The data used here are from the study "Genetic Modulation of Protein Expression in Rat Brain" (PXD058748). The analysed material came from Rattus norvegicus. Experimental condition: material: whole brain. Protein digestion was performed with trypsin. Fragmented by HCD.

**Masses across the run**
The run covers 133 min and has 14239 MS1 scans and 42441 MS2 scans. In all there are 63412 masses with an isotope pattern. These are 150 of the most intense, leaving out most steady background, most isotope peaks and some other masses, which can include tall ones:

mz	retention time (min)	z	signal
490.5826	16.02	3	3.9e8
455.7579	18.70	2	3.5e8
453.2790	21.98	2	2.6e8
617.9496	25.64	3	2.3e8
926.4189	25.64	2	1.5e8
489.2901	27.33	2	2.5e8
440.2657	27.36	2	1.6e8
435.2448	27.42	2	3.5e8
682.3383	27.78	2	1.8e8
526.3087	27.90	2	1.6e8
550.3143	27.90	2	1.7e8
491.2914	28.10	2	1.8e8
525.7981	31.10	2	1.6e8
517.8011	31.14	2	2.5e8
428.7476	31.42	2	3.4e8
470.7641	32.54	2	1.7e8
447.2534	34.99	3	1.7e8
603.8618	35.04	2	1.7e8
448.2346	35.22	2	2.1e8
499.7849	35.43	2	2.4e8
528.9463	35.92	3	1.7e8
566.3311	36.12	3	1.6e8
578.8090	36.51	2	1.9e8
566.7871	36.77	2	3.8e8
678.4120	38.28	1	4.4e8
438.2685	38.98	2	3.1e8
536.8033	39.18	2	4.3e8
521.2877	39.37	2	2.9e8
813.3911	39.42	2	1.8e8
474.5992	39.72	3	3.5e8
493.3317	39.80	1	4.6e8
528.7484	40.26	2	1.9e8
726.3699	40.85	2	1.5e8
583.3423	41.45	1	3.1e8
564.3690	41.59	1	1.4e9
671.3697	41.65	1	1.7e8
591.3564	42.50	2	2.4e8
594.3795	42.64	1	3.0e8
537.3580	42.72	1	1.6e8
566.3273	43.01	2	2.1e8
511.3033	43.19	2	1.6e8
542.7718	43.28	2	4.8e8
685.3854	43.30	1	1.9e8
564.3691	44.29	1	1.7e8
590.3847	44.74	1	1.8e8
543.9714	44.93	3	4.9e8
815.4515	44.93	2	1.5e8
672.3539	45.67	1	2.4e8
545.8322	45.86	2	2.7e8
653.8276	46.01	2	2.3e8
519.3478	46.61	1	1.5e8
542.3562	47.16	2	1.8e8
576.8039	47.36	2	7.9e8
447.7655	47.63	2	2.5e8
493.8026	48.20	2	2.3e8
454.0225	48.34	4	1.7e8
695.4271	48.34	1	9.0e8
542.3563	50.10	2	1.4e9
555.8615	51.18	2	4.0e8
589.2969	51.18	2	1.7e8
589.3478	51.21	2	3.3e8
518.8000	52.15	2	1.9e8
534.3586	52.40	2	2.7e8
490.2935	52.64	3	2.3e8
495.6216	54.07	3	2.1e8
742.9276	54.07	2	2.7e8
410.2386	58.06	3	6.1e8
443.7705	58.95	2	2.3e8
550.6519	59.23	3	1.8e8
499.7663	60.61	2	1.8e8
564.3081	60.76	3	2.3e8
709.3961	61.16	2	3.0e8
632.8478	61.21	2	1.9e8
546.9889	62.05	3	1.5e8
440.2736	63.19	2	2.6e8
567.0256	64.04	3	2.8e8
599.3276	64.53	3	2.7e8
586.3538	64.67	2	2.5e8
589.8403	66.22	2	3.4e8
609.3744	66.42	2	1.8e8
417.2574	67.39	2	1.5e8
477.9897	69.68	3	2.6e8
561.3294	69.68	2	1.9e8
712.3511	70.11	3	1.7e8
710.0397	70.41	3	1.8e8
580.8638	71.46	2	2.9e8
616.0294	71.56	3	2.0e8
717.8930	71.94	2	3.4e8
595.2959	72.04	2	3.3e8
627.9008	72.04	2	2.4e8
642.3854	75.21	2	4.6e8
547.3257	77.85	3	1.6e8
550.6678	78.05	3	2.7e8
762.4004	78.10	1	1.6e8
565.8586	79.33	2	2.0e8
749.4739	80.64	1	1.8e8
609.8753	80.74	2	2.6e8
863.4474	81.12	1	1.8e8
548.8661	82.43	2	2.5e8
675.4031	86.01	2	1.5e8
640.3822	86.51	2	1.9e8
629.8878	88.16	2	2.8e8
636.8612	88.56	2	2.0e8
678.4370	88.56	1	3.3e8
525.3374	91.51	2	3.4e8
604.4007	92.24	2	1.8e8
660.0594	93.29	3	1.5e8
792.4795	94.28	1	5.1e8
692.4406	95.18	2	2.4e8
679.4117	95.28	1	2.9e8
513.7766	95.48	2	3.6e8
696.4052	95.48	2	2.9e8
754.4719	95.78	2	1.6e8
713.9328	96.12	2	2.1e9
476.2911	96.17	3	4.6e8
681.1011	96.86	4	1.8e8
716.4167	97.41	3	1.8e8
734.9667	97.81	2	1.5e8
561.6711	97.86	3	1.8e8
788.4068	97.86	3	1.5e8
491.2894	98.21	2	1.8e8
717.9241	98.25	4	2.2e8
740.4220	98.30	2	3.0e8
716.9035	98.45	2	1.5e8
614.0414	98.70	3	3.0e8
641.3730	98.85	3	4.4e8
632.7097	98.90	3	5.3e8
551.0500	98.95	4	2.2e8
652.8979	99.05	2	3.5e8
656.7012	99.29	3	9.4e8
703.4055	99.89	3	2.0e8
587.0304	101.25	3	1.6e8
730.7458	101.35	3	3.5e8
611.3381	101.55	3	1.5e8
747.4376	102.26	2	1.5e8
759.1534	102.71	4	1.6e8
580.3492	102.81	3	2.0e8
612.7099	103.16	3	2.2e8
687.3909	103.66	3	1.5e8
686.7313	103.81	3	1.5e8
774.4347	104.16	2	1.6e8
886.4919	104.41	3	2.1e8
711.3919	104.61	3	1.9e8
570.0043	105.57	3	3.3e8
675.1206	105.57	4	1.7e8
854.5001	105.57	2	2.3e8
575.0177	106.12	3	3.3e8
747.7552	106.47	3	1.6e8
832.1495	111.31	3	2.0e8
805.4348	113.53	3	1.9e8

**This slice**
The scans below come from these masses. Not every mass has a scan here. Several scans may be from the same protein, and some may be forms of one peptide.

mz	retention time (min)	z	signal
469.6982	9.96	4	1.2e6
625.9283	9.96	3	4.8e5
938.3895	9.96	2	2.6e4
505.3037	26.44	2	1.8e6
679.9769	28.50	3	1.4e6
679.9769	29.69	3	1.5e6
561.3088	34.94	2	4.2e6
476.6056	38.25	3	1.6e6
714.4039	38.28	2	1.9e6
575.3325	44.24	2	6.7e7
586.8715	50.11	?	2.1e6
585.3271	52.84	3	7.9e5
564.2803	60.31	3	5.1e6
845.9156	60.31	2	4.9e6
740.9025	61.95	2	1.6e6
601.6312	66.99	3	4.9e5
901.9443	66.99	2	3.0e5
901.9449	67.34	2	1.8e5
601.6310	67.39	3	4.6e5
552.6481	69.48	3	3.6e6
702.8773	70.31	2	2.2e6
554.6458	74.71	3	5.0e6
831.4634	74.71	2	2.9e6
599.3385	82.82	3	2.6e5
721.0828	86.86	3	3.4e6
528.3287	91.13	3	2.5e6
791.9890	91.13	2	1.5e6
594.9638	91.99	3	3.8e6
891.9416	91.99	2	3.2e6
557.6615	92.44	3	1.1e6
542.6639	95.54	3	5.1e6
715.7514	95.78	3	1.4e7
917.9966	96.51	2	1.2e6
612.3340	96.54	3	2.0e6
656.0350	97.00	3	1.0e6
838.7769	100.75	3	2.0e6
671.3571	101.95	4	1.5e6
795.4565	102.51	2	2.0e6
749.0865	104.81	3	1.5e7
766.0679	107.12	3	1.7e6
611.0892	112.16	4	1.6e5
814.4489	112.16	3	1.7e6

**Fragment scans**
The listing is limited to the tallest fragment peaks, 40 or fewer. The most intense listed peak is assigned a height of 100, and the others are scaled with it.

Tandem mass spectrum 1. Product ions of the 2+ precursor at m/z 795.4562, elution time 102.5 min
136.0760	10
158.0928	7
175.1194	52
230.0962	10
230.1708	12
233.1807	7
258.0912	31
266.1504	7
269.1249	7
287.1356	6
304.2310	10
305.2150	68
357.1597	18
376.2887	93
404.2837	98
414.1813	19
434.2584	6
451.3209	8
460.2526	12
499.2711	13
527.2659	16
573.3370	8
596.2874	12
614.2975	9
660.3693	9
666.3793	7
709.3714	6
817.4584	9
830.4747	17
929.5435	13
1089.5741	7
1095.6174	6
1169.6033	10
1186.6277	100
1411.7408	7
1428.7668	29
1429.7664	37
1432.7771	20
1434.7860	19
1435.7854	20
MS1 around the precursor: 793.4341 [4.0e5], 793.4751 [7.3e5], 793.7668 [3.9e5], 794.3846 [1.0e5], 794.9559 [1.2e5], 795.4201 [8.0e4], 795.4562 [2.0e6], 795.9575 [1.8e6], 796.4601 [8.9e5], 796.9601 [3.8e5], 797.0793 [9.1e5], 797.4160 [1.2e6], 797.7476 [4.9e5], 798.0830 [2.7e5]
Labelled peaks: 158.09 = y1-NH3; 175.12 = y1; 230.10 = int. PC[Carbamidomethyl]-CO; 258.09 = int. PC[Carbamidomethyl]; 287.14 = y2-NH3; 305.22 = cleaved tag; 357.16 = int. PC[Carbamidomethyl]V; 376.29 = a1; 404.28 = b1; 414.18 = int. PC[Carbamidomethyl]VG; 460.25 = y4; 527.27 = int. PC[Carbamidomethyl]VGL; 573.34 = y5; 614.30 = int. PC[Carbamidomethyl]VGLS; 660.37 = y6; 817.46 = b5; 830.47 = y8; 929.54 = y9; 1089.57 = y10; 1169.60 = y11-NH3; 1186.63 = y11
Match: [TMTpro]-VPC[Carbamidomethyl]VGLSIGVER
P(correct): 99%
Next best: none
From: Histidine--tRNA ligase, cytoplasmic (Hars1, Q4QQV4)

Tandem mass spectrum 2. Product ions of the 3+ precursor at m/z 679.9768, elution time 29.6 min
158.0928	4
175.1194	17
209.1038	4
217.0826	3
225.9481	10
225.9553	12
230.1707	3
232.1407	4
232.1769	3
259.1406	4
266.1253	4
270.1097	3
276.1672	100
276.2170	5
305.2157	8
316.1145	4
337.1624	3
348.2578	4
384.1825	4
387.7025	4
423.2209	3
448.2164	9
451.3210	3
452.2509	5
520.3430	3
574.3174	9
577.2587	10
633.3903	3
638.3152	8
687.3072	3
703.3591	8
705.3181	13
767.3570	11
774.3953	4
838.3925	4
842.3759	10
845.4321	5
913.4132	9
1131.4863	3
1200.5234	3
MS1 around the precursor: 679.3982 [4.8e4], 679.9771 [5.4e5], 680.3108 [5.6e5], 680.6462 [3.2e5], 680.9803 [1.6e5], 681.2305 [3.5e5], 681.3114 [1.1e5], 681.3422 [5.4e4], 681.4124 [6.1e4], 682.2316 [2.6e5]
Labelled peaks: 158.09 = y1-NH3; 175.12 = y1; 209.10 = int. AH; 217.08 = int. SE; 259.14 = y2-NH3; 266.13 = int. HQ; 276.17 = y2; 305.22 = cleaved tag; 316.11 = int. ADE; 337.16 = int. AHQ; 448.22 = y4; 452.25 = b1; 574.32 = b3-CH4SO; 577.26 = y5; 638.32 = b3; 687.31 = y6-H2O; 703.36 = b4-CH4SO; 705.32 = y6; 767.36 = b4; 774.40 = b5-CH4SO; 838.39 = b5; 842.38 = y7; 845.43 = b6-CH4SO; 913.41 = y8; 1200.52 = y11
Match: [TMTpro]-M[Oxidation]ADEAASEAHQEGDTR
P(correct): 99%
Next best: none
From: Fibrinogen alpha chain (Fga, P06399)

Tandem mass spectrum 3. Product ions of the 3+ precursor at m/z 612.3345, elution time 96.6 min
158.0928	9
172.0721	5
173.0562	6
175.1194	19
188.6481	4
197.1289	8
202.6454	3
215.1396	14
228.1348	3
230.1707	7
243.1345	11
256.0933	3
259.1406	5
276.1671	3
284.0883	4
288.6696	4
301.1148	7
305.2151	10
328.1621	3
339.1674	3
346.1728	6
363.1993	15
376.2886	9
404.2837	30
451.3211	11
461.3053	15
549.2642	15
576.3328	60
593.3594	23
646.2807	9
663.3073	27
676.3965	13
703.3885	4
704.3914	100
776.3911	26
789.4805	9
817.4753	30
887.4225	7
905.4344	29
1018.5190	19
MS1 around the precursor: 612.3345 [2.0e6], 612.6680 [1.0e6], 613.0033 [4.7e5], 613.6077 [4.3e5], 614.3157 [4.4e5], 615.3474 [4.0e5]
Labelled peaks: 158.09 = y1-NH3; 172.07 = int. NG; 173.06 = int. GD; 175.12 = y1; 215.14 = int. IE-CO; 228.13 = int. IN; 243.13 = int. IE; 259.14 = y2-NH3; 276.17 = y2; 301.11 = int. GDQ; 305.22 = cleaved tag; 346.17 = y3-NH3; 363.20 = y3; 376.29 = a1; 404.28 = b1; 461.31 = b2; 549.26 = y5; 576.33 = b3; 646.28 = y6-NH3; 663.31 = y6; 676.40 = a4; 704.39 = b4; 776.39 = y7; 789.48 = a5; 817.48 = b5; 887.42 = y8-H2O; 905.43 = y8; 1018.52 = y9
Match: [TMTpro]-VGDQIIEINGESTR
P(correct): 99%
Next best: none
From: Membrane-associated guanylate kinase, WW and PDZ domain-containing protein 2 (Magi2, O88382)

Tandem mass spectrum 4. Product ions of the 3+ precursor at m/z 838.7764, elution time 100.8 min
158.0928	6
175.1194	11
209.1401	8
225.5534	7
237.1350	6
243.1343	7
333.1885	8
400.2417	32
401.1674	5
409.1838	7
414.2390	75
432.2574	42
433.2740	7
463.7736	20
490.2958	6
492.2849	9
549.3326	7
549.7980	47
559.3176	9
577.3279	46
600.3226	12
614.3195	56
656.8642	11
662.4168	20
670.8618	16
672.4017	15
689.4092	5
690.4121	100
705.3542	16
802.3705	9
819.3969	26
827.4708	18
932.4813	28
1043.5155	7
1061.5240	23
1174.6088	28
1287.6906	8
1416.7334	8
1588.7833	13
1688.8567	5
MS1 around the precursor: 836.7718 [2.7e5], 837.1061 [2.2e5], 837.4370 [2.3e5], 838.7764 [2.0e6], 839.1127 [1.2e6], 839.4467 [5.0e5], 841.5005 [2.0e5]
Labelled peaks: 158.09 = y1-NH3; 175.12 = y1; 209.14 = int. HV-CO; 237.14 = int. HV; 243.13 = int. EI; 333.19 = y3; 401.17 = int. VGDE; 409.18 = int. HVGD; 414.24 = b5(2+); 432.26 = y4; 433.27 = b1; 463.77 = b6(2+); 490.30 = b2; 492.28 = b7(2+); 549.33 = a3; 549.80 = b8(2+); 559.32 = b3-H2O; 577.33 = b3; 614.32 = b9(2+); 662.42 = a4; 670.86 = b10(2+); 672.40 = b4-H2O; 690.41 = b4; 705.35 = y7; 802.37 = y8-NH3; 819.40 = y8; 827.47 = b5; 932.48 = y9; 1043.52 = y10-H2O; 1061.52 = y10; 1174.61 = y11; 1287.69 = y12; 1416.73 = y13; 1588.78 = y15
Match: [TMTpro]-QGSLHVGDEILEINGTDVTGR
P(correct): 99%
Next best: none
From: 55 kDa erythrocyte membrane protein (Mpp1, Q6F6B2)

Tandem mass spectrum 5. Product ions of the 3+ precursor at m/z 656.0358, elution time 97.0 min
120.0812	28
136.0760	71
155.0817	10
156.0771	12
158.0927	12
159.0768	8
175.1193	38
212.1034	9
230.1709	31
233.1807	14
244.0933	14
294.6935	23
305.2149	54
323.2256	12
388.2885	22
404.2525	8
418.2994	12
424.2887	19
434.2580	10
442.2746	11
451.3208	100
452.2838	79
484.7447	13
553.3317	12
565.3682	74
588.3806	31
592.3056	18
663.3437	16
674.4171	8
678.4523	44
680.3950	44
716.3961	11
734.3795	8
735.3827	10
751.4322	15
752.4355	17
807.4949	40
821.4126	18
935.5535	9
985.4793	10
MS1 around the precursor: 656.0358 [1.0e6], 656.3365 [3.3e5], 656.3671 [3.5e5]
Labelled peaks: 120.08 = imm F; 244.09 = int. DQ; 294.69 = y2(2+); 305.21 = cleaved tag; 424.29 = a1; 451.32 = y1; 452.28 = b1; 565.37 = b2; 588.38 = y2; 678.45 = b3; 807.49 = b4; 935.55 = b6
Match: [TMTpro]-FLLEAGADQEHK[TMTpro]
P(correct): 99%
Next best: none
From: Ankyrin repeat domain-containing protein 17 (Ankrd17, A0A8I6AAR9)

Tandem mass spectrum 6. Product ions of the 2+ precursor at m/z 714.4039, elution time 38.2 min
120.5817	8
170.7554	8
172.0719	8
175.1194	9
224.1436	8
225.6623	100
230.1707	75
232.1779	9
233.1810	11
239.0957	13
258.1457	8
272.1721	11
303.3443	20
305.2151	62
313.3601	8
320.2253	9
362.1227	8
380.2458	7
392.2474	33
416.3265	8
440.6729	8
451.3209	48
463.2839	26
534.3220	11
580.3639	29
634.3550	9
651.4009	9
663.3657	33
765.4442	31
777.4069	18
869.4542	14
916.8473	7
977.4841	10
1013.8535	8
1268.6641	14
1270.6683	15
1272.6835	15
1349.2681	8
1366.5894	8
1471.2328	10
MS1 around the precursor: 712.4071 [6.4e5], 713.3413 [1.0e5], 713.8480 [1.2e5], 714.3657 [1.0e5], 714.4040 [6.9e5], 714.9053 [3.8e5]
Labelled peaks: 305.22 = cleaved tag; 392.25 = b1; 451.32 = y1; 463.28 = b2; 534.32 = b3; 580.36 = y2; 651.40 = y3; 663.37 = b4; 765.44 = y4; 777.41 = b5; 977.48 = b7
Match: [TMTpro]-SAAENAEK[TMTpro]
P(correct): 99%
Next best: none
From: Similar to FLI-LRR associated protein-1, isoform CRA_a (Lrrfip1, A6JQN7)

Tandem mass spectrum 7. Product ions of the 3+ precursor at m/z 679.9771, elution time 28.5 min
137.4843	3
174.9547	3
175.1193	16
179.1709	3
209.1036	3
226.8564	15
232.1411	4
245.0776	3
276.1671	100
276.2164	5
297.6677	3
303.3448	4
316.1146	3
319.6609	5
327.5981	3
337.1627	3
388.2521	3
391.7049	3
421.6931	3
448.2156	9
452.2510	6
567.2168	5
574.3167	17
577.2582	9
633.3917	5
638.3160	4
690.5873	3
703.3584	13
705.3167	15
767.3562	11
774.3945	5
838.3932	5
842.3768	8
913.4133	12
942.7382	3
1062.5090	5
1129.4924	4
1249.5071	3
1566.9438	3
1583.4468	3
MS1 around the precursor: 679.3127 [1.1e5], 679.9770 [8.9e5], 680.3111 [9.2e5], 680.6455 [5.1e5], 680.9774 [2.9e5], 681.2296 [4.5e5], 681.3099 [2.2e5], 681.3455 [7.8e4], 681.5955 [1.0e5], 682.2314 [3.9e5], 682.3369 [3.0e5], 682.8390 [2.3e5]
The same precursor as scan 2. Recurring here: scan 2's b5, y1, y2, y4, y5, y6, y7 and y8.
Labelled peaks: 175.12 = y1; 209.10 = int. AH; 245.08 = int. DE; 276.17 = y2; 316.11 = int. ADE; 337.16 = int. AHQ; 421.69 = y7(2+); 448.22 = y4; 452.25 = b1; 574.32 = b3-CH4SO; 577.26 = y5; 638.32 = b3; 703.36 = b4-CH4SO; 705.32 = y6; 767.36 = b4; 774.39 = b5-CH4SO; 838.39 = b5; 842.38 = y7; 913.41 = y8; 1129.49 = y10
Match: [TMTpro]-M[Oxidation]ADEAASEAHQEGDTR
P(correct): 99%
Next best: none
From: Fibrinogen alpha chain (Fga, P06399)

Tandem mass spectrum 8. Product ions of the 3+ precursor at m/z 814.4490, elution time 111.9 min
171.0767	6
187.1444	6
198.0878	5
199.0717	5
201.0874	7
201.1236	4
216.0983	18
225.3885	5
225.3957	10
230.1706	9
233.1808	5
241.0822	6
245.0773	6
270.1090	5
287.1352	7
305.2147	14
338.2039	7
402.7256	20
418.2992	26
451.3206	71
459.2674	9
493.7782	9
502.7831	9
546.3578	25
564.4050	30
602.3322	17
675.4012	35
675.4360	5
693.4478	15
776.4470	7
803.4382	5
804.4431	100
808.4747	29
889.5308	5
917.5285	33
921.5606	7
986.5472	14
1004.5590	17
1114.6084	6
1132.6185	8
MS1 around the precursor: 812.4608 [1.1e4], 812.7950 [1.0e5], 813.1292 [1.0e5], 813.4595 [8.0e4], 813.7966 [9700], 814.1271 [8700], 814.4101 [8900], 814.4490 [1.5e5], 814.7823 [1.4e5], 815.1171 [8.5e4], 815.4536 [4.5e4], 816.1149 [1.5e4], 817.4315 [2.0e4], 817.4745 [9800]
Labelled peaks: 198.09 = int. SQ-H2O; 201.09 = int. AE; 201.12 = int. LS; 216.10 = int. SQ; 245.08 = int. DE; 287.14 = int. SQA; 305.21 = cleaved tag; 418.30 = b1; 451.32 = y1; 546.36 = b2; 564.41 = y2; 675.40 = b3; 675.44 = y3-H2O; 693.45 = y3; 776.45 = a4; 804.44 = b4; 808.47 = y4; 889.53 = a5; 917.53 = b5; 921.56 = y5; 986.55 = b6-H2O; 1004.56 = b6; 1114.61 = b7-H2O; 1132.62 = b7
Match: [TMTpro]-LQEELSQAESTIDELK[TMTpro]
P(correct): 99%
Next best: none
From: Dynactin subunit 1 (Dctn1, P28023)

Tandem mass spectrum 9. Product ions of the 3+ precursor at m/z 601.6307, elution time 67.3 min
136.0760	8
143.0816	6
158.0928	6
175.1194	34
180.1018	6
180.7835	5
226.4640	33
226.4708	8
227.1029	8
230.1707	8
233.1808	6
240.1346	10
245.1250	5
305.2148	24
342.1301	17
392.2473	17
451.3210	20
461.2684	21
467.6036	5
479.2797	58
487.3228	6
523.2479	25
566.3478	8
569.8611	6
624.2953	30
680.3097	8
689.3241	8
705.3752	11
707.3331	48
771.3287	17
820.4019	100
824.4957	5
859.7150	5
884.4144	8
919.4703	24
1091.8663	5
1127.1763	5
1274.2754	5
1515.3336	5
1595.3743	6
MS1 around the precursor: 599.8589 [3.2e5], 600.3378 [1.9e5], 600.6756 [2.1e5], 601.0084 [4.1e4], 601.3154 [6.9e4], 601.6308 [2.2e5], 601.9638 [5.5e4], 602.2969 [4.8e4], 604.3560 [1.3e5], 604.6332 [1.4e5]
Labelled peaks: 158.09 = y1-NH3; 175.12 = y1; 227.10 = int. PE; 245.13 = y2-NH3; 305.21 = cleaved tag; 342.13 = int. PED; 392.25 = b1; 461.27 = b2-H2O; 479.28 = b2; 523.25 = y5; 624.30 = y6; 705.38 = b4; 707.33 = y7-CH4SO; 771.33 = y7; 820.40 = b5; 884.41 = y8; 919.47 = b6
Match: [TMTpro]-SSPEDVIM[Oxidation]TSSSSR
P(correct): 99%
Next best: none
From: Ankyrin 2 (Ank2, A0A0G2KAS9)

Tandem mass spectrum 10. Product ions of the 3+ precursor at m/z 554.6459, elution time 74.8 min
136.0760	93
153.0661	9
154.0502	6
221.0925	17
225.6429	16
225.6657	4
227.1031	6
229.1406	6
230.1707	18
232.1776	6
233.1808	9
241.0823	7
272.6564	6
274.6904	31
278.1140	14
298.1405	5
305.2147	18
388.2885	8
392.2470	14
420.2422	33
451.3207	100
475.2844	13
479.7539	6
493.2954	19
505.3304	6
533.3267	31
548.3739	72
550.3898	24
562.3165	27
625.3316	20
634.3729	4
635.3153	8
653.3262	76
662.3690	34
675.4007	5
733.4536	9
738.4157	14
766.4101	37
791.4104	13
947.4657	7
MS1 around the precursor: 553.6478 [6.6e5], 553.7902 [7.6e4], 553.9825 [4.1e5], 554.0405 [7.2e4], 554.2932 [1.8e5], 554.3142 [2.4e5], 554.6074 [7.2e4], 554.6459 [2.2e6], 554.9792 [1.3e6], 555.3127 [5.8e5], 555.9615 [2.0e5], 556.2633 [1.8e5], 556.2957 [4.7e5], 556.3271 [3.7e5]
Labelled peaks: 136.08 = imm Y; 221.09 = int. YG; 274.69 = y2(2+); 278.11 = int. YGG; 305.21 = cleaved tag; 392.25 = b1; 451.32 = y1; 475.28 = b2-H2O; 493.30 = b2; 548.37 = y2; 625.33 = a3; 635.32 = b3-H2O; 653.33 = b3; 733.45 = y5; 738.42 = a4; 766.41 = b4
Match: [TMTpro]-STC[Carbamidomethyl]IYGGAPK[TMTpro]
P(correct): 99%
Next best: none
From: Probable ATP-dependent RNA helicase DDX5 (Ddx5, A0A8I6G4Y3)

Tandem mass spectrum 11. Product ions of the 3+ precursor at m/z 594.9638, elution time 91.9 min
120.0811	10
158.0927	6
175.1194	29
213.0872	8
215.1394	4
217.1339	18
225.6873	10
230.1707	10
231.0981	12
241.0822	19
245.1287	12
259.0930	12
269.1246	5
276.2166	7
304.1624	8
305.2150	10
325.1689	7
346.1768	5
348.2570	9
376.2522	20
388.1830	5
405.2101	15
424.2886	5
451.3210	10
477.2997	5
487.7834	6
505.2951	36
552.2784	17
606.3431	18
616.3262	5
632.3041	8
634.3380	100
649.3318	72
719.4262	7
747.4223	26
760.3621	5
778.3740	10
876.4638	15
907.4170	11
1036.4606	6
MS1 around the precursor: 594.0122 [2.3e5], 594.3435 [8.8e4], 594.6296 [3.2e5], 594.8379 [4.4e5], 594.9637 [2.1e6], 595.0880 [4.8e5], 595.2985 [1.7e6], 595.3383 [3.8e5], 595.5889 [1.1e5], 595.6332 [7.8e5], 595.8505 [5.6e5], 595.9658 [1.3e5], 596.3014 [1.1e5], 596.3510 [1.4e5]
Labelled peaks: 120.08 = imm F; 158.09 = y1-NH3; 175.12 = y1; 213.09 = int. TE-H2O; 217.13 = int. PF-CO; 231.10 = int. TE; 241.08 = int. EE-H2O; 245.13 = int. PF; 259.09 = int. EE; 304.16 = y2; 305.22 = cleaved tag; 325.17 = y5(2+); 346.18 = int. PFT; 348.26 = a1; 376.25 = b1; 388.18 = y3-NH3; 405.21 = y3; 477.30 = a2; 505.30 = b2; 552.28 = y4; 606.34 = a3; 616.33 = b3-H2O; 632.30 = y5-NH3; 634.34 = b3; 649.33 = y5; 719.43 = a4; 747.42 = b4; 760.36 = y6-H2O; 778.37 = y6; 876.46 = b5; 907.42 = y7; 1036.46 = y8
Match: [TMTpro]-AEELEEEPFTER
P(correct): 99%
Next best: none
From: Thyroid hormone receptor-associated protein 3 (Thrap3, Q5M7V8)

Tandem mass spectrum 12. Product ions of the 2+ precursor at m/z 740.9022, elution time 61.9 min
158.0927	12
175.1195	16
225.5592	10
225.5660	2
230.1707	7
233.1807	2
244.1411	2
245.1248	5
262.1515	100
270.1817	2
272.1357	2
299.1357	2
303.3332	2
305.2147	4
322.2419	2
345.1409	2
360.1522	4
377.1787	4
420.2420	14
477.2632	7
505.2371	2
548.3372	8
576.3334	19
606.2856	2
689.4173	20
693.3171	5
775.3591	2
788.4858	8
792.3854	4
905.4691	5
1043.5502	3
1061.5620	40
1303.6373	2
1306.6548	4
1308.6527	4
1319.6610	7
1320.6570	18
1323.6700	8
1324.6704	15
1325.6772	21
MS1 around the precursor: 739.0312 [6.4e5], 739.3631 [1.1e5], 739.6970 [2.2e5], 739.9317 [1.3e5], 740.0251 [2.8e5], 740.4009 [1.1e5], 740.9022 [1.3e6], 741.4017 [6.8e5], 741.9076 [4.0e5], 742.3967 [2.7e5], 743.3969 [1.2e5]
Labelled peaks: 158.09 = y1-NH3; 175.12 = y1; 244.14 = y2-H2O; 245.12 = y2-NH3; 262.15 = y2; 270.18 = int. GVL; 305.21 = cleaved tag; 345.14 = int. TQD; 360.15 = y3-NH3; 377.18 = y3; 420.24 = b1; 477.26 = b2; 505.24 = y4; 548.34 = a3; 576.33 = b3; 606.29 = y5; 689.42 = b4; 693.32 = y6; 775.36 = y7-NH3; 788.49 = b5; 792.39 = y7; 905.47 = y8; 1043.55 = y10-H2O; 1061.56 = y10
Match: [TMTpro]-DGVLVSTQDSR
P(correct): 99%
Next best: none
From: Roundabout homolog 1 (Robo1, O55005)

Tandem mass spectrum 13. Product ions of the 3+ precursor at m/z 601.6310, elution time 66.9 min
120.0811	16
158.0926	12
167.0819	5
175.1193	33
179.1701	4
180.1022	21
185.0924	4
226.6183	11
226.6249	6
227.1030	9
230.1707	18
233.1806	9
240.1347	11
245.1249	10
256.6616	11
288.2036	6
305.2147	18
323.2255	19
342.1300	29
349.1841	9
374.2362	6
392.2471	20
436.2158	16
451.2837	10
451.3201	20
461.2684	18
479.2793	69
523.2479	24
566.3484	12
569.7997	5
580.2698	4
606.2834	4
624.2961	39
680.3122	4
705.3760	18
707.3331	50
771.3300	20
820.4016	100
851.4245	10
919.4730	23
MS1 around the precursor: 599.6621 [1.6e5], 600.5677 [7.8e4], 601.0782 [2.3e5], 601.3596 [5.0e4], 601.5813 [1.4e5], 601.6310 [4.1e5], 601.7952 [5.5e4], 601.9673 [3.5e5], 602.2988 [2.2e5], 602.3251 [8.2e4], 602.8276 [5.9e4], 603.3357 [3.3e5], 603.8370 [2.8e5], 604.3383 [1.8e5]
The same precursor as scan 9 and at about the same time. The peaks in common include scan 9's b2, b4, b5, b6, y1, y5, y6 and y7.
Labelled peaks: 158.09 = y1-NH3; 167.08 = int. SP-H2O; 175.12 = y1; 185.09 = int. SP; 227.10 = int. PE; 245.12 = y2-NH3; 305.21 = cleaved tag; 342.13 = int. PED; 349.18 = y3; 392.25 = b1; 436.22 = y4; 451.28 = a2; 461.27 = b2-H2O; 479.28 = b2; 523.25 = y5; 606.28 = y6-H2O; 624.30 = y6; 705.38 = b4; 707.33 = y7-CH4SO; 771.33 = y7; 820.40 = b5; 919.47 = b6
Match: [TMTpro]-SSPEDVIM[Oxidation]TSSSSR
P(correct): 99%
Next best: none
From: Ankyrin 2 (Ank2, A0A0G2KAS9)

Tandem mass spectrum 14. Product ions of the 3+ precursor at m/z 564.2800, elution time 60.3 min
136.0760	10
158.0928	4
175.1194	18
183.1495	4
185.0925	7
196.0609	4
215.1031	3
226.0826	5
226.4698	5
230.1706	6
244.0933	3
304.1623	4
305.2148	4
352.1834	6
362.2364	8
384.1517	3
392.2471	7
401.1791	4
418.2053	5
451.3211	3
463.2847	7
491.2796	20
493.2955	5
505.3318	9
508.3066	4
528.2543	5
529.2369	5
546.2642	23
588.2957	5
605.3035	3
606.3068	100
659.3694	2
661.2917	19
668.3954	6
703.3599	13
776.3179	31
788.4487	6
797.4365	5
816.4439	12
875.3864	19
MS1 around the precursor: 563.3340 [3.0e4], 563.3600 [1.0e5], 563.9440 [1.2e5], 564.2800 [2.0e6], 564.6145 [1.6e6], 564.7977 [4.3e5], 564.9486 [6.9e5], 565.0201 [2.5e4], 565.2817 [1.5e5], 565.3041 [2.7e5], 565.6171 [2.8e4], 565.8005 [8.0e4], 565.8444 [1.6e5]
Labelled peaks: 158.09 = y1-NH3; 175.12 = y1; 215.10 = int. VD; 244.09 = int. DQ; 304.16 = y2; 305.21 = cleaved tag; 362.24 = b1; 401.18 = y3-NH3; 418.21 = y3; 463.28 = a2; 491.28 = b2; 528.25 = y4-H2O; 529.24 = y4-NH3; 546.26 = y4; 588.30 = b3-H2O; 606.31 = b3; 661.29 = y5; 703.36 = b4; 776.32 = y6; 788.45 = a5; 816.44 = b5; 875.39 = y7
Match: [TMTpro]-GEDPLVDDQNER
P(correct): 99%
Next best: none
From: SLIT-ROBO Rho GTPase activating protein 3 (Srgap3, A0A8I6GHT9)

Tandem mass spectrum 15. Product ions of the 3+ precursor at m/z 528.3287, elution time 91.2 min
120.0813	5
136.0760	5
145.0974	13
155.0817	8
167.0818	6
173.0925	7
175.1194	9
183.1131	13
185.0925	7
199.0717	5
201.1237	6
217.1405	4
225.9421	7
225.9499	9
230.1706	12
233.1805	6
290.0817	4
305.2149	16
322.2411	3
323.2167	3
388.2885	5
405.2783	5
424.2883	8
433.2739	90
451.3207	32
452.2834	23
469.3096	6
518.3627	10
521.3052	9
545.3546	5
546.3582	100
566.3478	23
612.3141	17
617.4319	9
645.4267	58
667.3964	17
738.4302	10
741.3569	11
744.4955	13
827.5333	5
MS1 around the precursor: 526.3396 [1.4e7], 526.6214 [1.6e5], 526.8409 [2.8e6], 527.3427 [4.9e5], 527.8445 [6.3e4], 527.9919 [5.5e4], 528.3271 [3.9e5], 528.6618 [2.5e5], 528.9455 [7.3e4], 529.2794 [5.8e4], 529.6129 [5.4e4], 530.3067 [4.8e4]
Labelled peaks: 145.10 = int. TA-CO; 155.08 = int. TA-H2O; 173.09 = int. TA; 183.11 = int. VT-H2O; 201.12 = int. VT; 305.21 = cleaved tag; 405.28 = a1; 433.27 = b1; 451.32 = y1; 518.36 = a2; 546.36 = b2; 566.35 = y2; 617.43 = a3; 645.43 = b3; 667.40 = y3; 738.43 = y4; 744.50 = b4; 827.53 = b5-H2O
Match: [TMTpro]-QLVVTATDK[TMTpro]
P(correct): 99%
Next best: none
From: Rho GTPase-activating protein 5 (Arhgap5, A6HBI5)

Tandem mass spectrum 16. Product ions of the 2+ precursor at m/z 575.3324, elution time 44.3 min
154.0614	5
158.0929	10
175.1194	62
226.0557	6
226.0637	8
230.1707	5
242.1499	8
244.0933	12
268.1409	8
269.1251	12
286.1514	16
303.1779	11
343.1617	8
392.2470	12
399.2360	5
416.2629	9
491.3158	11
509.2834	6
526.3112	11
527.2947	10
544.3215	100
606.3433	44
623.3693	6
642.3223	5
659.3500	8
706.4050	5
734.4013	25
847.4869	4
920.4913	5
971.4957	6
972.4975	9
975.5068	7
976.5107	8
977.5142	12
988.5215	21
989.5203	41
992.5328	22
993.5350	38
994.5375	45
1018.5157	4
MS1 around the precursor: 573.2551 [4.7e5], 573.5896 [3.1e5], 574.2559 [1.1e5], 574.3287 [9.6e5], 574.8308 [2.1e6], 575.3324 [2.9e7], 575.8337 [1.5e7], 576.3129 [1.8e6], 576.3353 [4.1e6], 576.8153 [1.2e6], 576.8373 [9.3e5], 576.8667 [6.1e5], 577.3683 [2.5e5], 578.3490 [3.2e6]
Labelled peaks: 158.09 = y1-NH3; 175.12 = y1; 242.15 = int. QL; 244.09 = int. DQ; 286.15 = y2-NH3; 303.18 = y2; 343.16 = int. VDQ; 392.25 = b1; 399.24 = y3-NH3; 416.26 = y3; 491.32 = b2; 526.31 = y4-H2O; 527.29 = y4-NH3; 544.32 = y4; 606.34 = b3; 642.32 = y5-NH3; 659.35 = y5; 706.41 = a4; 734.40 = b4; 847.49 = b5
Match: [TMTpro]-SVDQLQR
P(correct): 99%
Next best: none
From: 55 kDa erythrocyte membrane protein (Mpp1, Q6F6B2)

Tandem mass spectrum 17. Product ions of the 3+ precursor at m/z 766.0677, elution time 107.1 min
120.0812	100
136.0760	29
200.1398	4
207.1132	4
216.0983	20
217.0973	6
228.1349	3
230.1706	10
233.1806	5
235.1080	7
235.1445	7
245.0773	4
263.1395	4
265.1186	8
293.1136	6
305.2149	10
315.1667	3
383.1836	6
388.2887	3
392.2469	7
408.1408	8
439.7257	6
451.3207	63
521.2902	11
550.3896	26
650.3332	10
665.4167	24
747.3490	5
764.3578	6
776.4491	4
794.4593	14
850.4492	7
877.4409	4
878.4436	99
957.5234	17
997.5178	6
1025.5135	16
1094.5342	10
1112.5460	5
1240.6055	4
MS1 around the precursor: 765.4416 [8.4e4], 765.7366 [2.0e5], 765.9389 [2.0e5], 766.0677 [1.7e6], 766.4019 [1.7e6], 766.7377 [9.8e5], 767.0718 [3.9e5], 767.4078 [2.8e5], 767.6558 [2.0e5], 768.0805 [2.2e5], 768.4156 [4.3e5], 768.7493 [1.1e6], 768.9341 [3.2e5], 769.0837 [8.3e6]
Labelled peaks: 120.08 = imm F; 136.08 = imm Y; 200.14 = int. QV-CO; 207.11 = int. FS-CO; 216.10 = int. SQ; 217.10 = int. FS-H2O; 228.13 = int. QV; 235.11 = int. FS; 235.14 = int. VY-CO; 245.08 = int. ED; 263.14 = int. VY; 265.12 = int. YE-CO; 293.11 = int. YE; 305.21 = cleaved tag; 315.17 = int. SQV; 392.25 = b1; 408.14 = int. YED; 451.32 = y1; 521.29 = b2; 550.39 = y2; 650.33 = b3; 665.42 = y3; 747.35 = b4-H2O; 776.45 = y4-H2O; 794.46 = y4; 850.45 = a5; 878.44 = b5; 957.52 = y5; 997.52 = a6; 1025.51 = b6; 1094.53 = b7-H2O; 1112.55 = b7; 1240.61 = b8
Match: [TMTpro]-SEEDLFSQVYEDVK[TMTpro]
P(correct): 99%
Next best: none
From: Nicotinamide riboside kinase 1 (Nmrk1, Q6AY91)

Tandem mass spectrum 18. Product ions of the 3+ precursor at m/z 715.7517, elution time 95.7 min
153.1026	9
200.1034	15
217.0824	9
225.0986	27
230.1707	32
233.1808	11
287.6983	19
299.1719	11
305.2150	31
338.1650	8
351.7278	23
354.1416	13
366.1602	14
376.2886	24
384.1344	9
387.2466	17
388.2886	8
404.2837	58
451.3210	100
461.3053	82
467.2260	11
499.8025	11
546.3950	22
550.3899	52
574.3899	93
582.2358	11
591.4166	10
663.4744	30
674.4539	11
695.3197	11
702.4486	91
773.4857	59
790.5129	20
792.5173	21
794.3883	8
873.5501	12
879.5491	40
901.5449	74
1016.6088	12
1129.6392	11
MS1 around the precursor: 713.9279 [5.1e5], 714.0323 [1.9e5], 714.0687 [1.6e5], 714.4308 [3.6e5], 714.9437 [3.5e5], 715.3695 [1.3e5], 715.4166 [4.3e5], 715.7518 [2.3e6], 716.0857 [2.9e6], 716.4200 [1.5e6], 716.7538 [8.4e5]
Labelled peaks: 200.10 = int. QA; 217.08 = int. SE; 225.10 = int. HS; 299.17 = int. GLQ; 305.22 = cleaved tag; 354.14 = int. HSE; 366.16 = int. PMH; 376.29 = a1; 404.28 = b1; 451.32 = y1; 461.31 = b2; 467.23 = int. HSEL; 499.80 = y6-H2O(2+); 546.40 = a3; 550.39 = y2; 574.39 = b3; 582.24 = int. PMHSE; 663.47 = y3; 674.45 = a4; 695.32 = int. PMHSEL; 702.45 = b4; 773.49 = b5; 792.52 = y4; 873.55 = a6; 879.55 = y5; 901.54 = b6; 1016.61 = y6; 1129.64 = b8
Match: [TMTpro]-VGLQAQPMHSELVK[TMTpro]
P(correct): 99%
Next best: none
From: Ankyrin 2 (Ank2, A0A0G2KAS9)

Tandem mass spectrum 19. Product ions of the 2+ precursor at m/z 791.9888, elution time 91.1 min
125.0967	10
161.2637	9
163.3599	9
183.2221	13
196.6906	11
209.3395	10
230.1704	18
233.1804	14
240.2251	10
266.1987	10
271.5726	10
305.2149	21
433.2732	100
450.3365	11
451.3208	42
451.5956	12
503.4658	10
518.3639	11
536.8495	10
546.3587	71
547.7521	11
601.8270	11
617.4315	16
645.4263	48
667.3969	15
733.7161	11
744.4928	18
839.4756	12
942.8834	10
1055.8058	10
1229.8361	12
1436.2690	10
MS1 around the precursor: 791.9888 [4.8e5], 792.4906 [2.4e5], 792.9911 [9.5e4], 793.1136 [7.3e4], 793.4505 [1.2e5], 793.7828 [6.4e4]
The same neutral mass as scan 15, at another charge and at about the same time. Shared peaks include scan 15's b1, b2, b3, b4, y1 and y3.
Labelled peaks: 305.21 = cleaved tag; 433.27 = b1; 451.32 = y1; 518.36 = a2; 546.36 = b2; 617.43 = a3; 645.43 = b3; 667.40 = y3; 744.49 = b4; 839.48 = y5
Match: [TMTpro]-QLVVTATDK[TMTpro]
P(correct): 98%
Next best: none
From: Rho GTPase-activating protein 5 (Arhgap5, A6HBI5)

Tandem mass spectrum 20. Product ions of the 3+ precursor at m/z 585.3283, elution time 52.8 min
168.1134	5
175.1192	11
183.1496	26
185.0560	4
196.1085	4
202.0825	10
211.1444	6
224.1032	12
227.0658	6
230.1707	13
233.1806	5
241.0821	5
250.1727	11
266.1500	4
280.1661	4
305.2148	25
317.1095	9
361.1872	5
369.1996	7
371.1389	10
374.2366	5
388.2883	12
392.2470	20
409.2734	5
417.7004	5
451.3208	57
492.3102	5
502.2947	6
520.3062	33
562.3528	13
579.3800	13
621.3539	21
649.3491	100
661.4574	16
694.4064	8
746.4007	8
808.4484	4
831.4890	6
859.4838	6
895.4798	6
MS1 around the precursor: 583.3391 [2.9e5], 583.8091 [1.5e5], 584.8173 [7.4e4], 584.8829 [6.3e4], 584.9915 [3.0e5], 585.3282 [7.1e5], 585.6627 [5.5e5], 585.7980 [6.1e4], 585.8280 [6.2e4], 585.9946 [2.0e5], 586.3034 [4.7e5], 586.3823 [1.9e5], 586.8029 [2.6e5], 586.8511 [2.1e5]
Labelled peaks: 183.15 = int. PI-CO; 202.08 = int. SN; 211.14 = int. PI; 305.21 = cleaved tag; 317.11 = int. SND; 392.25 = b1; 451.32 = y1; 492.31 = a2; 502.29 = b2-H2O; 520.31 = b2; 562.35 = y2-NH3; 579.38 = y2; 621.35 = a3; 649.35 = b3; 694.41 = y3; 746.40 = b4; 808.45 = y4; 831.49 = a5; 859.48 = b5; 895.48 = y5
Match: [TMTpro]-SQEPISNDQK[TMTpro]
P(correct): 99%
Next best: none
From: Protein LYRIC (Mtdh, Q9Z1W6)

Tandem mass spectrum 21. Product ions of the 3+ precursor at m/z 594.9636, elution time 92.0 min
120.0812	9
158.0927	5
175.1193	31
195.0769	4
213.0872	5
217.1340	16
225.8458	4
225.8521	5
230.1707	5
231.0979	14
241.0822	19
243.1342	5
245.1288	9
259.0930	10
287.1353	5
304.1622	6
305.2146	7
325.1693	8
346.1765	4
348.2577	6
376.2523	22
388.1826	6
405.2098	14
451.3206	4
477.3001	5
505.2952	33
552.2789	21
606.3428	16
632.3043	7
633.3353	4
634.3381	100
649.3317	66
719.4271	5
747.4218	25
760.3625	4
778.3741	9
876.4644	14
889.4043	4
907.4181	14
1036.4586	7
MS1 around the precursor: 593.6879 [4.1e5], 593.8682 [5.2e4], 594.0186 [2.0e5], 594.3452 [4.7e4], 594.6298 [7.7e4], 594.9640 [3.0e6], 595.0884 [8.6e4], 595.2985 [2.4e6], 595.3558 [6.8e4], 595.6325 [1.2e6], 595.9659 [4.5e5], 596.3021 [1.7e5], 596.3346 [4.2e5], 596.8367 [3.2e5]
The same precursor as scan 11 and at about the same time. The peaks in common include that scan's y2, y3, y4, y5, y5(2+), y6, y7 and y8.
Labelled peaks: 120.08 = imm F; 158.09 = y1-NH3; 175.12 = y1; 213.09 = int. TE-H2O; 217.13 = int. PF-CO; 231.10 = int. TE; 241.08 = int. EE-H2O; 243.13 = int. EL; 245.13 = int. PF; 259.09 = int. EE; 287.14 = y2-NH3; 304.16 = y2; 305.21 = cleaved tag; 325.17 = y5(2+); 346.18 = int. PFT; 348.26 = a1; 376.25 = b1; 388.18 = y3-NH3; 405.21 = y3; 477.30 = a2; 505.30 = b2; 552.28 = y4; 606.34 = a3; 632.30 = y5-NH3; 634.34 = b3; 649.33 = y5; 719.43 = a4; 747.42 = b4; 760.36 = y6-H2O; 778.37 = y6; 876.46 = b5; 889.40 = y7-H2O; 907.42 = y7; 1036.46 = y8
Match: [TMTpro]-AEELEEEPFTER
P(correct): 99%
Next best: none
From: Thyroid hormone receptor-associated protein 3 (Thrap3, Q5M7V8)

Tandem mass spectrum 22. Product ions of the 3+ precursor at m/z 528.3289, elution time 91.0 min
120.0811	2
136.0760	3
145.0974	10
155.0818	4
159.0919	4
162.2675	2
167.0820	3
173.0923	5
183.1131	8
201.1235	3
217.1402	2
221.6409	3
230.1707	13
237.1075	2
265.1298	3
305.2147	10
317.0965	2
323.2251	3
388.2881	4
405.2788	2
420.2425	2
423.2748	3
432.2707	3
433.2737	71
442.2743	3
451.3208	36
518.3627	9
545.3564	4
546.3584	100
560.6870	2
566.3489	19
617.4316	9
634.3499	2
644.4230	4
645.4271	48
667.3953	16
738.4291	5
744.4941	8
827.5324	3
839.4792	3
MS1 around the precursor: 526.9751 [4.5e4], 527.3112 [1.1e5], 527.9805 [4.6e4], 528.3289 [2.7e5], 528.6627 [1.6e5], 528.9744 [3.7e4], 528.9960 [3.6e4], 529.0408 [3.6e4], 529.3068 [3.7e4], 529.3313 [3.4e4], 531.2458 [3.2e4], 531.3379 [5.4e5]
The same precursor as scan 15 and at about the same time. The peaks in common include scan 15's b1, b2, b3, b4, y1, y2, y3 and y4.
Labelled peaks: 145.10 = int. TA-CO; 155.08 = int. TA-H2O; 173.09 = int. TA; 183.11 = int. VT-H2O; 201.12 = int. VT; 305.21 = cleaved tag; 405.28 = a1; 420.24 = y5(2+); 433.27 = b1; 451.32 = y1; 518.36 = a2; 546.36 = b2; 566.35 = y2; 617.43 = a3; 645.43 = b3; 667.40 = y3; 738.43 = y4; 744.49 = b4; 827.53 = b5-H2O; 839.48 = y5
Match: [TMTpro]-QLVVTATDK[TMTpro]
P(correct): 99%
Next best: none
From: Rho GTPase-activating protein 5 (Arhgap5, A6HBI5)

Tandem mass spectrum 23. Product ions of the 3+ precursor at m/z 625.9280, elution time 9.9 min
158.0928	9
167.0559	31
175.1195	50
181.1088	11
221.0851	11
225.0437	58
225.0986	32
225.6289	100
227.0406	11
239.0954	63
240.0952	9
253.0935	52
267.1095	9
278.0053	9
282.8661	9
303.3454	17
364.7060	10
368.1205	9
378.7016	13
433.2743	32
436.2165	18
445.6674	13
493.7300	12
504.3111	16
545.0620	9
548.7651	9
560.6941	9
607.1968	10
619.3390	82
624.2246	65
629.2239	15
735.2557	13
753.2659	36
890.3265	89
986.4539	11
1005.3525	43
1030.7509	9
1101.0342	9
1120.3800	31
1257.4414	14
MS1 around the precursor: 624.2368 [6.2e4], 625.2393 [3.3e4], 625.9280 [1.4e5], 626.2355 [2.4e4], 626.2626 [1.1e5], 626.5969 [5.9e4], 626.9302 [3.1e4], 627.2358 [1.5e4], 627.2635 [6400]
Labelled peaks: 158.09 = y1-NH3; 175.12 = y1; 225.10 = int. DH-CO; 253.09 = int. DH; 267.11 = int. HE; 368.12 = int. DHD; 378.70 = b4(2+); 433.27 = b1; 436.22 = b5(2+); 445.67 = y6(2+); 493.73 = b6(2+); 504.31 = b2; 560.69 = y8(2+); 607.20 = y4-NH3; 619.34 = b3; 624.22 = y4; 629.22 = y9(2+); 735.26 = y5-H2O; 753.27 = y5; 890.33 = y6; 986.45 = b6; 1005.35 = y7; 1120.38 = y8; 1257.44 = y9
Match: [TMTpro]-QADHDDHEC[Carbamidomethyl]C[Carbamidomethyl]ER
P(correct): 99%
Next best: none
From: Potassium voltage-gated channel subfamily A member 1 (Kcna1, P10499)

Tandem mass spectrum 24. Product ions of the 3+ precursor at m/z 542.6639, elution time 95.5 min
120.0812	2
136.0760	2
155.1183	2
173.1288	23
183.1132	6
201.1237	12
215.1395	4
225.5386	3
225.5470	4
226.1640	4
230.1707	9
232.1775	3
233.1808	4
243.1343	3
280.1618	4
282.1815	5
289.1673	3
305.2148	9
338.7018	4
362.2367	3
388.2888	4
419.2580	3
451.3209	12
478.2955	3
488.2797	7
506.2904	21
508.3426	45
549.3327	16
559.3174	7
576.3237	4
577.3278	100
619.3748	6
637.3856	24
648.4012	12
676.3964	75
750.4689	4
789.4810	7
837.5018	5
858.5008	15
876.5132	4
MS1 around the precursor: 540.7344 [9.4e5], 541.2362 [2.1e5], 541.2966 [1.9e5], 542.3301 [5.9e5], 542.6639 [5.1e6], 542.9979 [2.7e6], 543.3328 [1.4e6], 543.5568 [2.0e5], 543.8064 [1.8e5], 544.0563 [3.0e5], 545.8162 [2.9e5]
Labelled peaks: 173.13 = int. LS-CO; 183.11 = int. LS-H2O; 201.12 = int. LS; 215.14 = int. IE-CO; 226.16 = y1(2+); 243.13 = int. IE; 305.21 = cleaved tag; 451.32 = y1; 478.30 = a2; 488.28 = b2-H2O; 506.29 = b2; 508.34 = y2; 549.33 = a3; 559.32 = b3-H2O; 577.33 = b3; 619.37 = y3-H2O; 637.39 = y3; 750.47 = y4; 858.50 = b6-H2O; 876.51 = b6
Match: [TMTpro]-SNALSVIEGK[TMTpro]
P(correct): 75%
Next best: [TMTpro]-SNALVSIEGK[TMTpro] (20%)
The order of two neighbouring residues is in doubt.
From: Rpgrip1-like (Rpgrip1l, A0ABK0L5P7), if the peptide is right

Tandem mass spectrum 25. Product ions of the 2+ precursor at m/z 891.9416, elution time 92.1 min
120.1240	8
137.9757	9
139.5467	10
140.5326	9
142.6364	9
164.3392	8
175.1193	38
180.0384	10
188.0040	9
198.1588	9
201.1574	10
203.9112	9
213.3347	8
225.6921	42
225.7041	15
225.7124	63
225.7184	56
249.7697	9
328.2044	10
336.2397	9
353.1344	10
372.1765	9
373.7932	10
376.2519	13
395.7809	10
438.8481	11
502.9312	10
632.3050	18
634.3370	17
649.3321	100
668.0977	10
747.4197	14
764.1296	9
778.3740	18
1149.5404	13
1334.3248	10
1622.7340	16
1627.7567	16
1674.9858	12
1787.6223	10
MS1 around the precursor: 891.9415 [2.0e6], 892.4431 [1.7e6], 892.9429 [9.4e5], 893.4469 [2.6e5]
Same neutral mass as scan 21, in a different charge state and at about the same time. Shared peaks include that scan's b1, b3, b4, y1, y5 and y6.
Labelled peaks: 175.12 = y1; 372.18 = int. EEL; 376.25 = b1; 632.31 = y5-NH3; 634.34 = b3; 649.33 = y5; 747.42 = b4; 778.37 = y6; 1149.54 = y9
Match: [TMTpro]-AEELEEEPFTER
P(correct): 99%
Next best: none
From: Thyroid hormone receptor-associated protein 3 (Thrap3, Q5M7V8)

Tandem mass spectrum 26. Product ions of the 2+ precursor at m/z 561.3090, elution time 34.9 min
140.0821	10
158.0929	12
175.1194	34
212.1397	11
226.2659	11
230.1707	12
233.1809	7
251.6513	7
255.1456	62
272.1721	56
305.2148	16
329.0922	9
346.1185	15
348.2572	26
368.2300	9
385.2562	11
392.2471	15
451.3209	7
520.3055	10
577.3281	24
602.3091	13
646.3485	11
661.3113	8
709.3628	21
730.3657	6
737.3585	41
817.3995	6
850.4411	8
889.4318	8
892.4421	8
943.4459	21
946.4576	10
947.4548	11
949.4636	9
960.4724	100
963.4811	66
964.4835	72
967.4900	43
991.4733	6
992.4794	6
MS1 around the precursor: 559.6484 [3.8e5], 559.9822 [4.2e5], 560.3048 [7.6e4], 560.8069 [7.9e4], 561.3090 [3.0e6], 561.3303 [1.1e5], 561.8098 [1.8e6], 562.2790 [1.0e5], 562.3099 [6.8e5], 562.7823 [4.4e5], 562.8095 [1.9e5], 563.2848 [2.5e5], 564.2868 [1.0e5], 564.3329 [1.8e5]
Labelled peaks: 158.09 = y1-NH3; 175.12 = y1; 255.15 = y2-NH3; 272.17 = y2; 305.21 = cleaved tag; 346.12 = int. QGC[Carbamidomethyl]; 368.23 = y3-NH3; 385.26 = y3; 392.25 = b1; 520.31 = b2; 577.33 = b3; 602.31 = y5; 709.36 = a4; 730.37 = y6; 737.36 = b4; 850.44 = b5
Match: [TMTpro]-SQGC[Carbamidomethyl]LPR
P(correct): 99%
Next best: none
From: Regulator of G-protein signaling 14 (Rgs14, O08773)

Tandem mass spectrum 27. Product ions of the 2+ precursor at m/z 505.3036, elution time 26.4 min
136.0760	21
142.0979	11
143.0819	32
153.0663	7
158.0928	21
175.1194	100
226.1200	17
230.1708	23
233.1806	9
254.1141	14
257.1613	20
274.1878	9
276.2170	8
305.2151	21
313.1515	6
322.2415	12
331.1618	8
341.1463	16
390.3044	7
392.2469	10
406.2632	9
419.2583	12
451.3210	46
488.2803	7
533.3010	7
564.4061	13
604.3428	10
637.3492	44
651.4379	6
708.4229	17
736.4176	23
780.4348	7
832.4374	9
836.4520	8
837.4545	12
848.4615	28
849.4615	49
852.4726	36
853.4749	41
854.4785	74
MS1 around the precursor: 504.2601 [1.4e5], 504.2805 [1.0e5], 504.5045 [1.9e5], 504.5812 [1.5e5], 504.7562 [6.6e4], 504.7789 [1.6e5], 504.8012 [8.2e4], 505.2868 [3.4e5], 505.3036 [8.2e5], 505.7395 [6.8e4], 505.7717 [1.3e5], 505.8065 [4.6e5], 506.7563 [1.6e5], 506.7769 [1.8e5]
Labelled peaks: 158.09 = y1-NH3; 175.12 = y1; 257.16 = y2-NH3; 274.19 = y2; 305.22 = cleaved tag; 331.16 = int. SSGV; 406.26 = b1; 604.34 = y6; 637.35 = b4; 708.42 = a5; 736.42 = b5
Match: [TMTpro]-TSSGVVR
P(correct): 65%
Next best: none
From: SH3KBP1-binding protein 1 (Shkbp1, P0C5J9), if the peptide is right

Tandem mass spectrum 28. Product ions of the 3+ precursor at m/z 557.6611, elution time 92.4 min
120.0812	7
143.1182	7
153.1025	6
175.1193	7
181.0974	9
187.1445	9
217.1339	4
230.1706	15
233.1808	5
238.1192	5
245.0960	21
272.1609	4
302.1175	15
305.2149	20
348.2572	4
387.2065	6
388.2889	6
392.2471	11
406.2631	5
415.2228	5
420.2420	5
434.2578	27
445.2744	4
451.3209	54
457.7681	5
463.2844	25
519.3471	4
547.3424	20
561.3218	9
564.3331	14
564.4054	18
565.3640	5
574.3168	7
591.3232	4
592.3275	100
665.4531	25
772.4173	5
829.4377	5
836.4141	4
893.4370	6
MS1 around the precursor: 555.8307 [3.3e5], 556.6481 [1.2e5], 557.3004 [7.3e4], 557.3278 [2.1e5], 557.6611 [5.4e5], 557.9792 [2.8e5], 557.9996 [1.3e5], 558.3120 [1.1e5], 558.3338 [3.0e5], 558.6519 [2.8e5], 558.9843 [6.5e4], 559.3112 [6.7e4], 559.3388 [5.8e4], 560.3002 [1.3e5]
Labelled peaks: 245.10 = int. PM[Oxidation]; 272.16 = int. GIT; 302.12 = int. PM[Oxidation]G; 305.21 = cleaved tag; 392.25 = b1; 445.27 = b2-H2O; 451.32 = y1; 463.28 = b2; 564.33 = a3; 564.41 = y2; 574.32 = b3-H2O; 592.33 = b3; 665.45 = y3; 772.42 = b5-CH4SO; 829.44 = b6-CH4SO; 836.41 = b5; 893.44 = b6
Match: [TMTpro]-SAEPM[Oxidation]GITLK[TMTpro]
P(correct): 99%
Next best: none
From: 55 kDa erythrocyte membrane protein (Mpp1, Q6F6B2)

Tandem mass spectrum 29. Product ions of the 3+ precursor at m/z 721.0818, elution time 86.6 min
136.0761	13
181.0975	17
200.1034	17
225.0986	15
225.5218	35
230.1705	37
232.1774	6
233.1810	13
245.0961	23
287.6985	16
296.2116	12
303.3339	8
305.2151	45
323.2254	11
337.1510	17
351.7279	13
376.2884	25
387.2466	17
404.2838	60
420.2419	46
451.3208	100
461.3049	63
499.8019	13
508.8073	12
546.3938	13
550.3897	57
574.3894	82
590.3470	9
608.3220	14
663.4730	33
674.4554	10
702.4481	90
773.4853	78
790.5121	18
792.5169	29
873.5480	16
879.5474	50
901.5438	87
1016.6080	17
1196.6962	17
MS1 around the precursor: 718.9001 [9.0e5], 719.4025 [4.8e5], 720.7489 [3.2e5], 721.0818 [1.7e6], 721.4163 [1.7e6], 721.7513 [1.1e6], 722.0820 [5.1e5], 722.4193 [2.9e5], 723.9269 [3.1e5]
Compared with scan 18, this peptide measures about 15.99 Da heavier. Shared peaks include scan 18's b5, b6, y1, y2, y3, y4, y5 and y6.
Labelled peaks: 200.10 = int. QA; 225.10 = int. HS; 245.10 = int. PM[Oxidation]; 305.22 = cleaved tag; 376.29 = a1; 404.28 = b1; 451.32 = y1; 461.30 = b2; 499.80 = y6-H2O(2+); 508.81 = y6(2+); 546.39 = a3; 550.39 = y2; 574.39 = b3; 663.47 = y3; 674.46 = a4; 702.45 = b4; 773.49 = b5; 792.52 = y4; 873.55 = a6; 879.55 = y5; 901.54 = b6; 1016.61 = y6; 1196.70 = y8-CH4SO
Match: [TMTpro]-VGLQAQPM[Oxidation]HSELVK[TMTpro]
P(correct): 99%
Next best: none
From: Ankyrin 2 (Ank2, A0A0G2KAS9)

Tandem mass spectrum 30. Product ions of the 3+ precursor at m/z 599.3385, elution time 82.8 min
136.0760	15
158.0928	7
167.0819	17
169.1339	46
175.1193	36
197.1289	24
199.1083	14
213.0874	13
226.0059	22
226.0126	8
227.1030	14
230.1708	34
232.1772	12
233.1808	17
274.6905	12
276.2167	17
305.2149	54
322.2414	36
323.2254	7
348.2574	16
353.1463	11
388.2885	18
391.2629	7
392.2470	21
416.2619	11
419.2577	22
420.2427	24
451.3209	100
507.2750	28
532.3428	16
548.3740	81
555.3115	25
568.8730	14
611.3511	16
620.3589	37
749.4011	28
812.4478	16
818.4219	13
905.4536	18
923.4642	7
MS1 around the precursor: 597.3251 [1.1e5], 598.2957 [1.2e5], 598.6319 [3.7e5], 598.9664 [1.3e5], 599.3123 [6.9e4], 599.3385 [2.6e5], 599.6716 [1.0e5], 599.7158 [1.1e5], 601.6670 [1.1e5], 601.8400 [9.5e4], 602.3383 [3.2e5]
Labelled peaks: 274.69 = y2(2+); 305.21 = cleaved tag; 392.25 = a1; 420.24 = b1; 451.32 = y1; 507.28 = b2; 548.37 = y2; 620.36 = b3; 749.40 = b4; 818.42 = b5-H2O; 905.45 = b6-H2O; 923.46 = b6
Match: [TMTpro]-DSLESSPVEPK[TMTpro]
P(correct): 99%
Next best: none
From: Ankyrin 2 (Ank2, A0A0G2KAS9)

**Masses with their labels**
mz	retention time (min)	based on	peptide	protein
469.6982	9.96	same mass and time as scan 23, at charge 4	[TMTpro]-QADHDDHEC[Carbamidomethyl]C[Carbamidomethyl]ER	Kcna1
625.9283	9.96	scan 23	[TMTpro]-QADHDDHEC[Carbamidomethyl]C[Carbamidomethyl]ER	Kcna1
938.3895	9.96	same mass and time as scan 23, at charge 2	[TMTpro]-QADHDDHEC[Carbamidomethyl]C[Carbamidomethyl]ER	Kcna1
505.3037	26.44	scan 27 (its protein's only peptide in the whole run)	[TMTpro]-TSSGVVR (uncertain)	Shkbp1, if the peptide is right (rests on one peptide)
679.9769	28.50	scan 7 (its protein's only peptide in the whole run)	[TMTpro]-M[Oxidation]ADEAASEAHQEGDTR	Fga (rests on one peptide)
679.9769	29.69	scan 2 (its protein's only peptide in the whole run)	[TMTpro]-M[Oxidation]ADEAASEAHQEGDTR	Fga (rests on one peptide)
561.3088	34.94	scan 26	[TMTpro]-SQGC[Carbamidomethyl]LPR	Rgs14
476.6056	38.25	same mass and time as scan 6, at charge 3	[TMTpro]-SAAENAEK[TMTpro]	Lrrfip1
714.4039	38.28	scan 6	[TMTpro]-SAAENAEK[TMTpro]	Lrrfip1
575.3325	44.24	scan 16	[TMTpro]-SVDQLQR	Mpp1
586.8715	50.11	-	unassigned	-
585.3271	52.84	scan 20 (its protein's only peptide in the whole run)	[TMTpro]-SQEPISNDQK[TMTpro]	Mtdh (rests on one peptide)
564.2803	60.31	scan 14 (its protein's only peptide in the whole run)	[TMTpro]-GEDPLVDDQNER	Srgap3 (rests on one peptide)
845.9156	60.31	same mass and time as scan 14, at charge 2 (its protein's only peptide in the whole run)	[TMTpro]-GEDPLVDDQNER	Srgap3 (rests on one peptide)
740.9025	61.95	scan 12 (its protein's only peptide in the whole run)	[TMTpro]-DGVLVSTQDSR	Robo1 (rests on one peptide)
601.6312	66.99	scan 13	[TMTpro]-SSPEDVIM[Oxidation]TSSSSR	Ank2
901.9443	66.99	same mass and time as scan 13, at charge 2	[TMTpro]-SSPEDVIM[Oxidation]TSSSSR	Ank2
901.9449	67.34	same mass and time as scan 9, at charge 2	[TMTpro]-SSPEDVIM[Oxidation]TSSSSR	Ank2
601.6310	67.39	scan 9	[TMTpro]-SSPEDVIM[Oxidation]TSSSSR	Ank2
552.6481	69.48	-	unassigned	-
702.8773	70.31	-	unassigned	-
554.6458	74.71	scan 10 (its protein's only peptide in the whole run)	[TMTpro]-STC[Carbamidomethyl]IYGGAPK[TMTpro]	Ddx5 (rests on one peptide)
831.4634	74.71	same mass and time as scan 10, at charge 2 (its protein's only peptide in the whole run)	[TMTpro]-STC[Carbamidomethyl]IYGGAPK[TMTpro]	Ddx5 (rests on one peptide)
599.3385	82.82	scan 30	[TMTpro]-DSLESSPVEPK[TMTpro]	Ank2
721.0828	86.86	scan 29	[TMTpro]-VGLQAQPM[Oxidation]HSELVK[TMTpro]	Ank2
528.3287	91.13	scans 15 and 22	[TMTpro]-QLVVTATDK[TMTpro]	Arhgap5
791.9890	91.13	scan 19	[TMTpro]-QLVVTATDK[TMTpro]	Arhgap5
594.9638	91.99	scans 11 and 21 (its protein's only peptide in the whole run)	[TMTpro]-AEELEEEPFTER	Thrap3 (rests on one peptide)
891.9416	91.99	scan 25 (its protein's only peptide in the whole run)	[TMTpro]-AEELEEEPFTER	Thrap3 (rests on one peptide)
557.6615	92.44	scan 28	[TMTpro]-SAEPM[Oxidation]GITLK[TMTpro]	Mpp1
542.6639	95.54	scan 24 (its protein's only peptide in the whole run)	[TMTpro]-SNALSVIEGK[TMTpro] (uncertain)	Rpgrip1l, if the peptide is right (rests on one peptide)
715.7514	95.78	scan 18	[TMTpro]-VGLQAQPMHSELVK[TMTpro]	Ank2
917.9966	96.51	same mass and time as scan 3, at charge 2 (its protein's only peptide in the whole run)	[TMTpro]-VGDQIIEINGESTR	Magi2 (rests on one peptide)
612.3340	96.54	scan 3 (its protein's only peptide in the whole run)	[TMTpro]-VGDQIIEINGESTR	Magi2 (rests on one peptide)
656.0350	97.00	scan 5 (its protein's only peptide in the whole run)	[TMTpro]-FLLEAGADQEHK[TMTpro]	Ankrd17 (rests on one peptide)
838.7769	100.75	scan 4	[TMTpro]-QGSLHVGDEILEINGTDVTGR	Mpp1
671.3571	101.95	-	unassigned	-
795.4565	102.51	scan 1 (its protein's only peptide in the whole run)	[TMTpro]-VPC[Carbamidomethyl]VGLSIGVER	Hars1 (rests on one peptide)
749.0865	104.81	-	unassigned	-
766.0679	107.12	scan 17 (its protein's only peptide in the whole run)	[TMTpro]-SEEDLFSQVYEDVK[TMTpro]	Nmrk1 (rests on one peptide)
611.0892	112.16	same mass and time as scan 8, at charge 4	[TMTpro]-LQEELSQAESTIDELK[TMTpro]	Dctn1
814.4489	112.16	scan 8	[TMTpro]-LQEELSQAESTIDELK[TMTpro]	Dctn1

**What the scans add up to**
- Scans 4, 16 and 28: 3 peptides of 55 kDa erythrocyte membrane protein (Mpp1, Q6F6B2). These scans cover residues 78-87 and 109-136 of its 467 residues.
- Scans 9, 13, 18, 29 and 30: 3 peptides of Ankyrin 2 (Ank2, A0A0G2KAS9). These scans cover residues 1209-1222, 2479-2489 and 2977-2990 of its 4013 residues.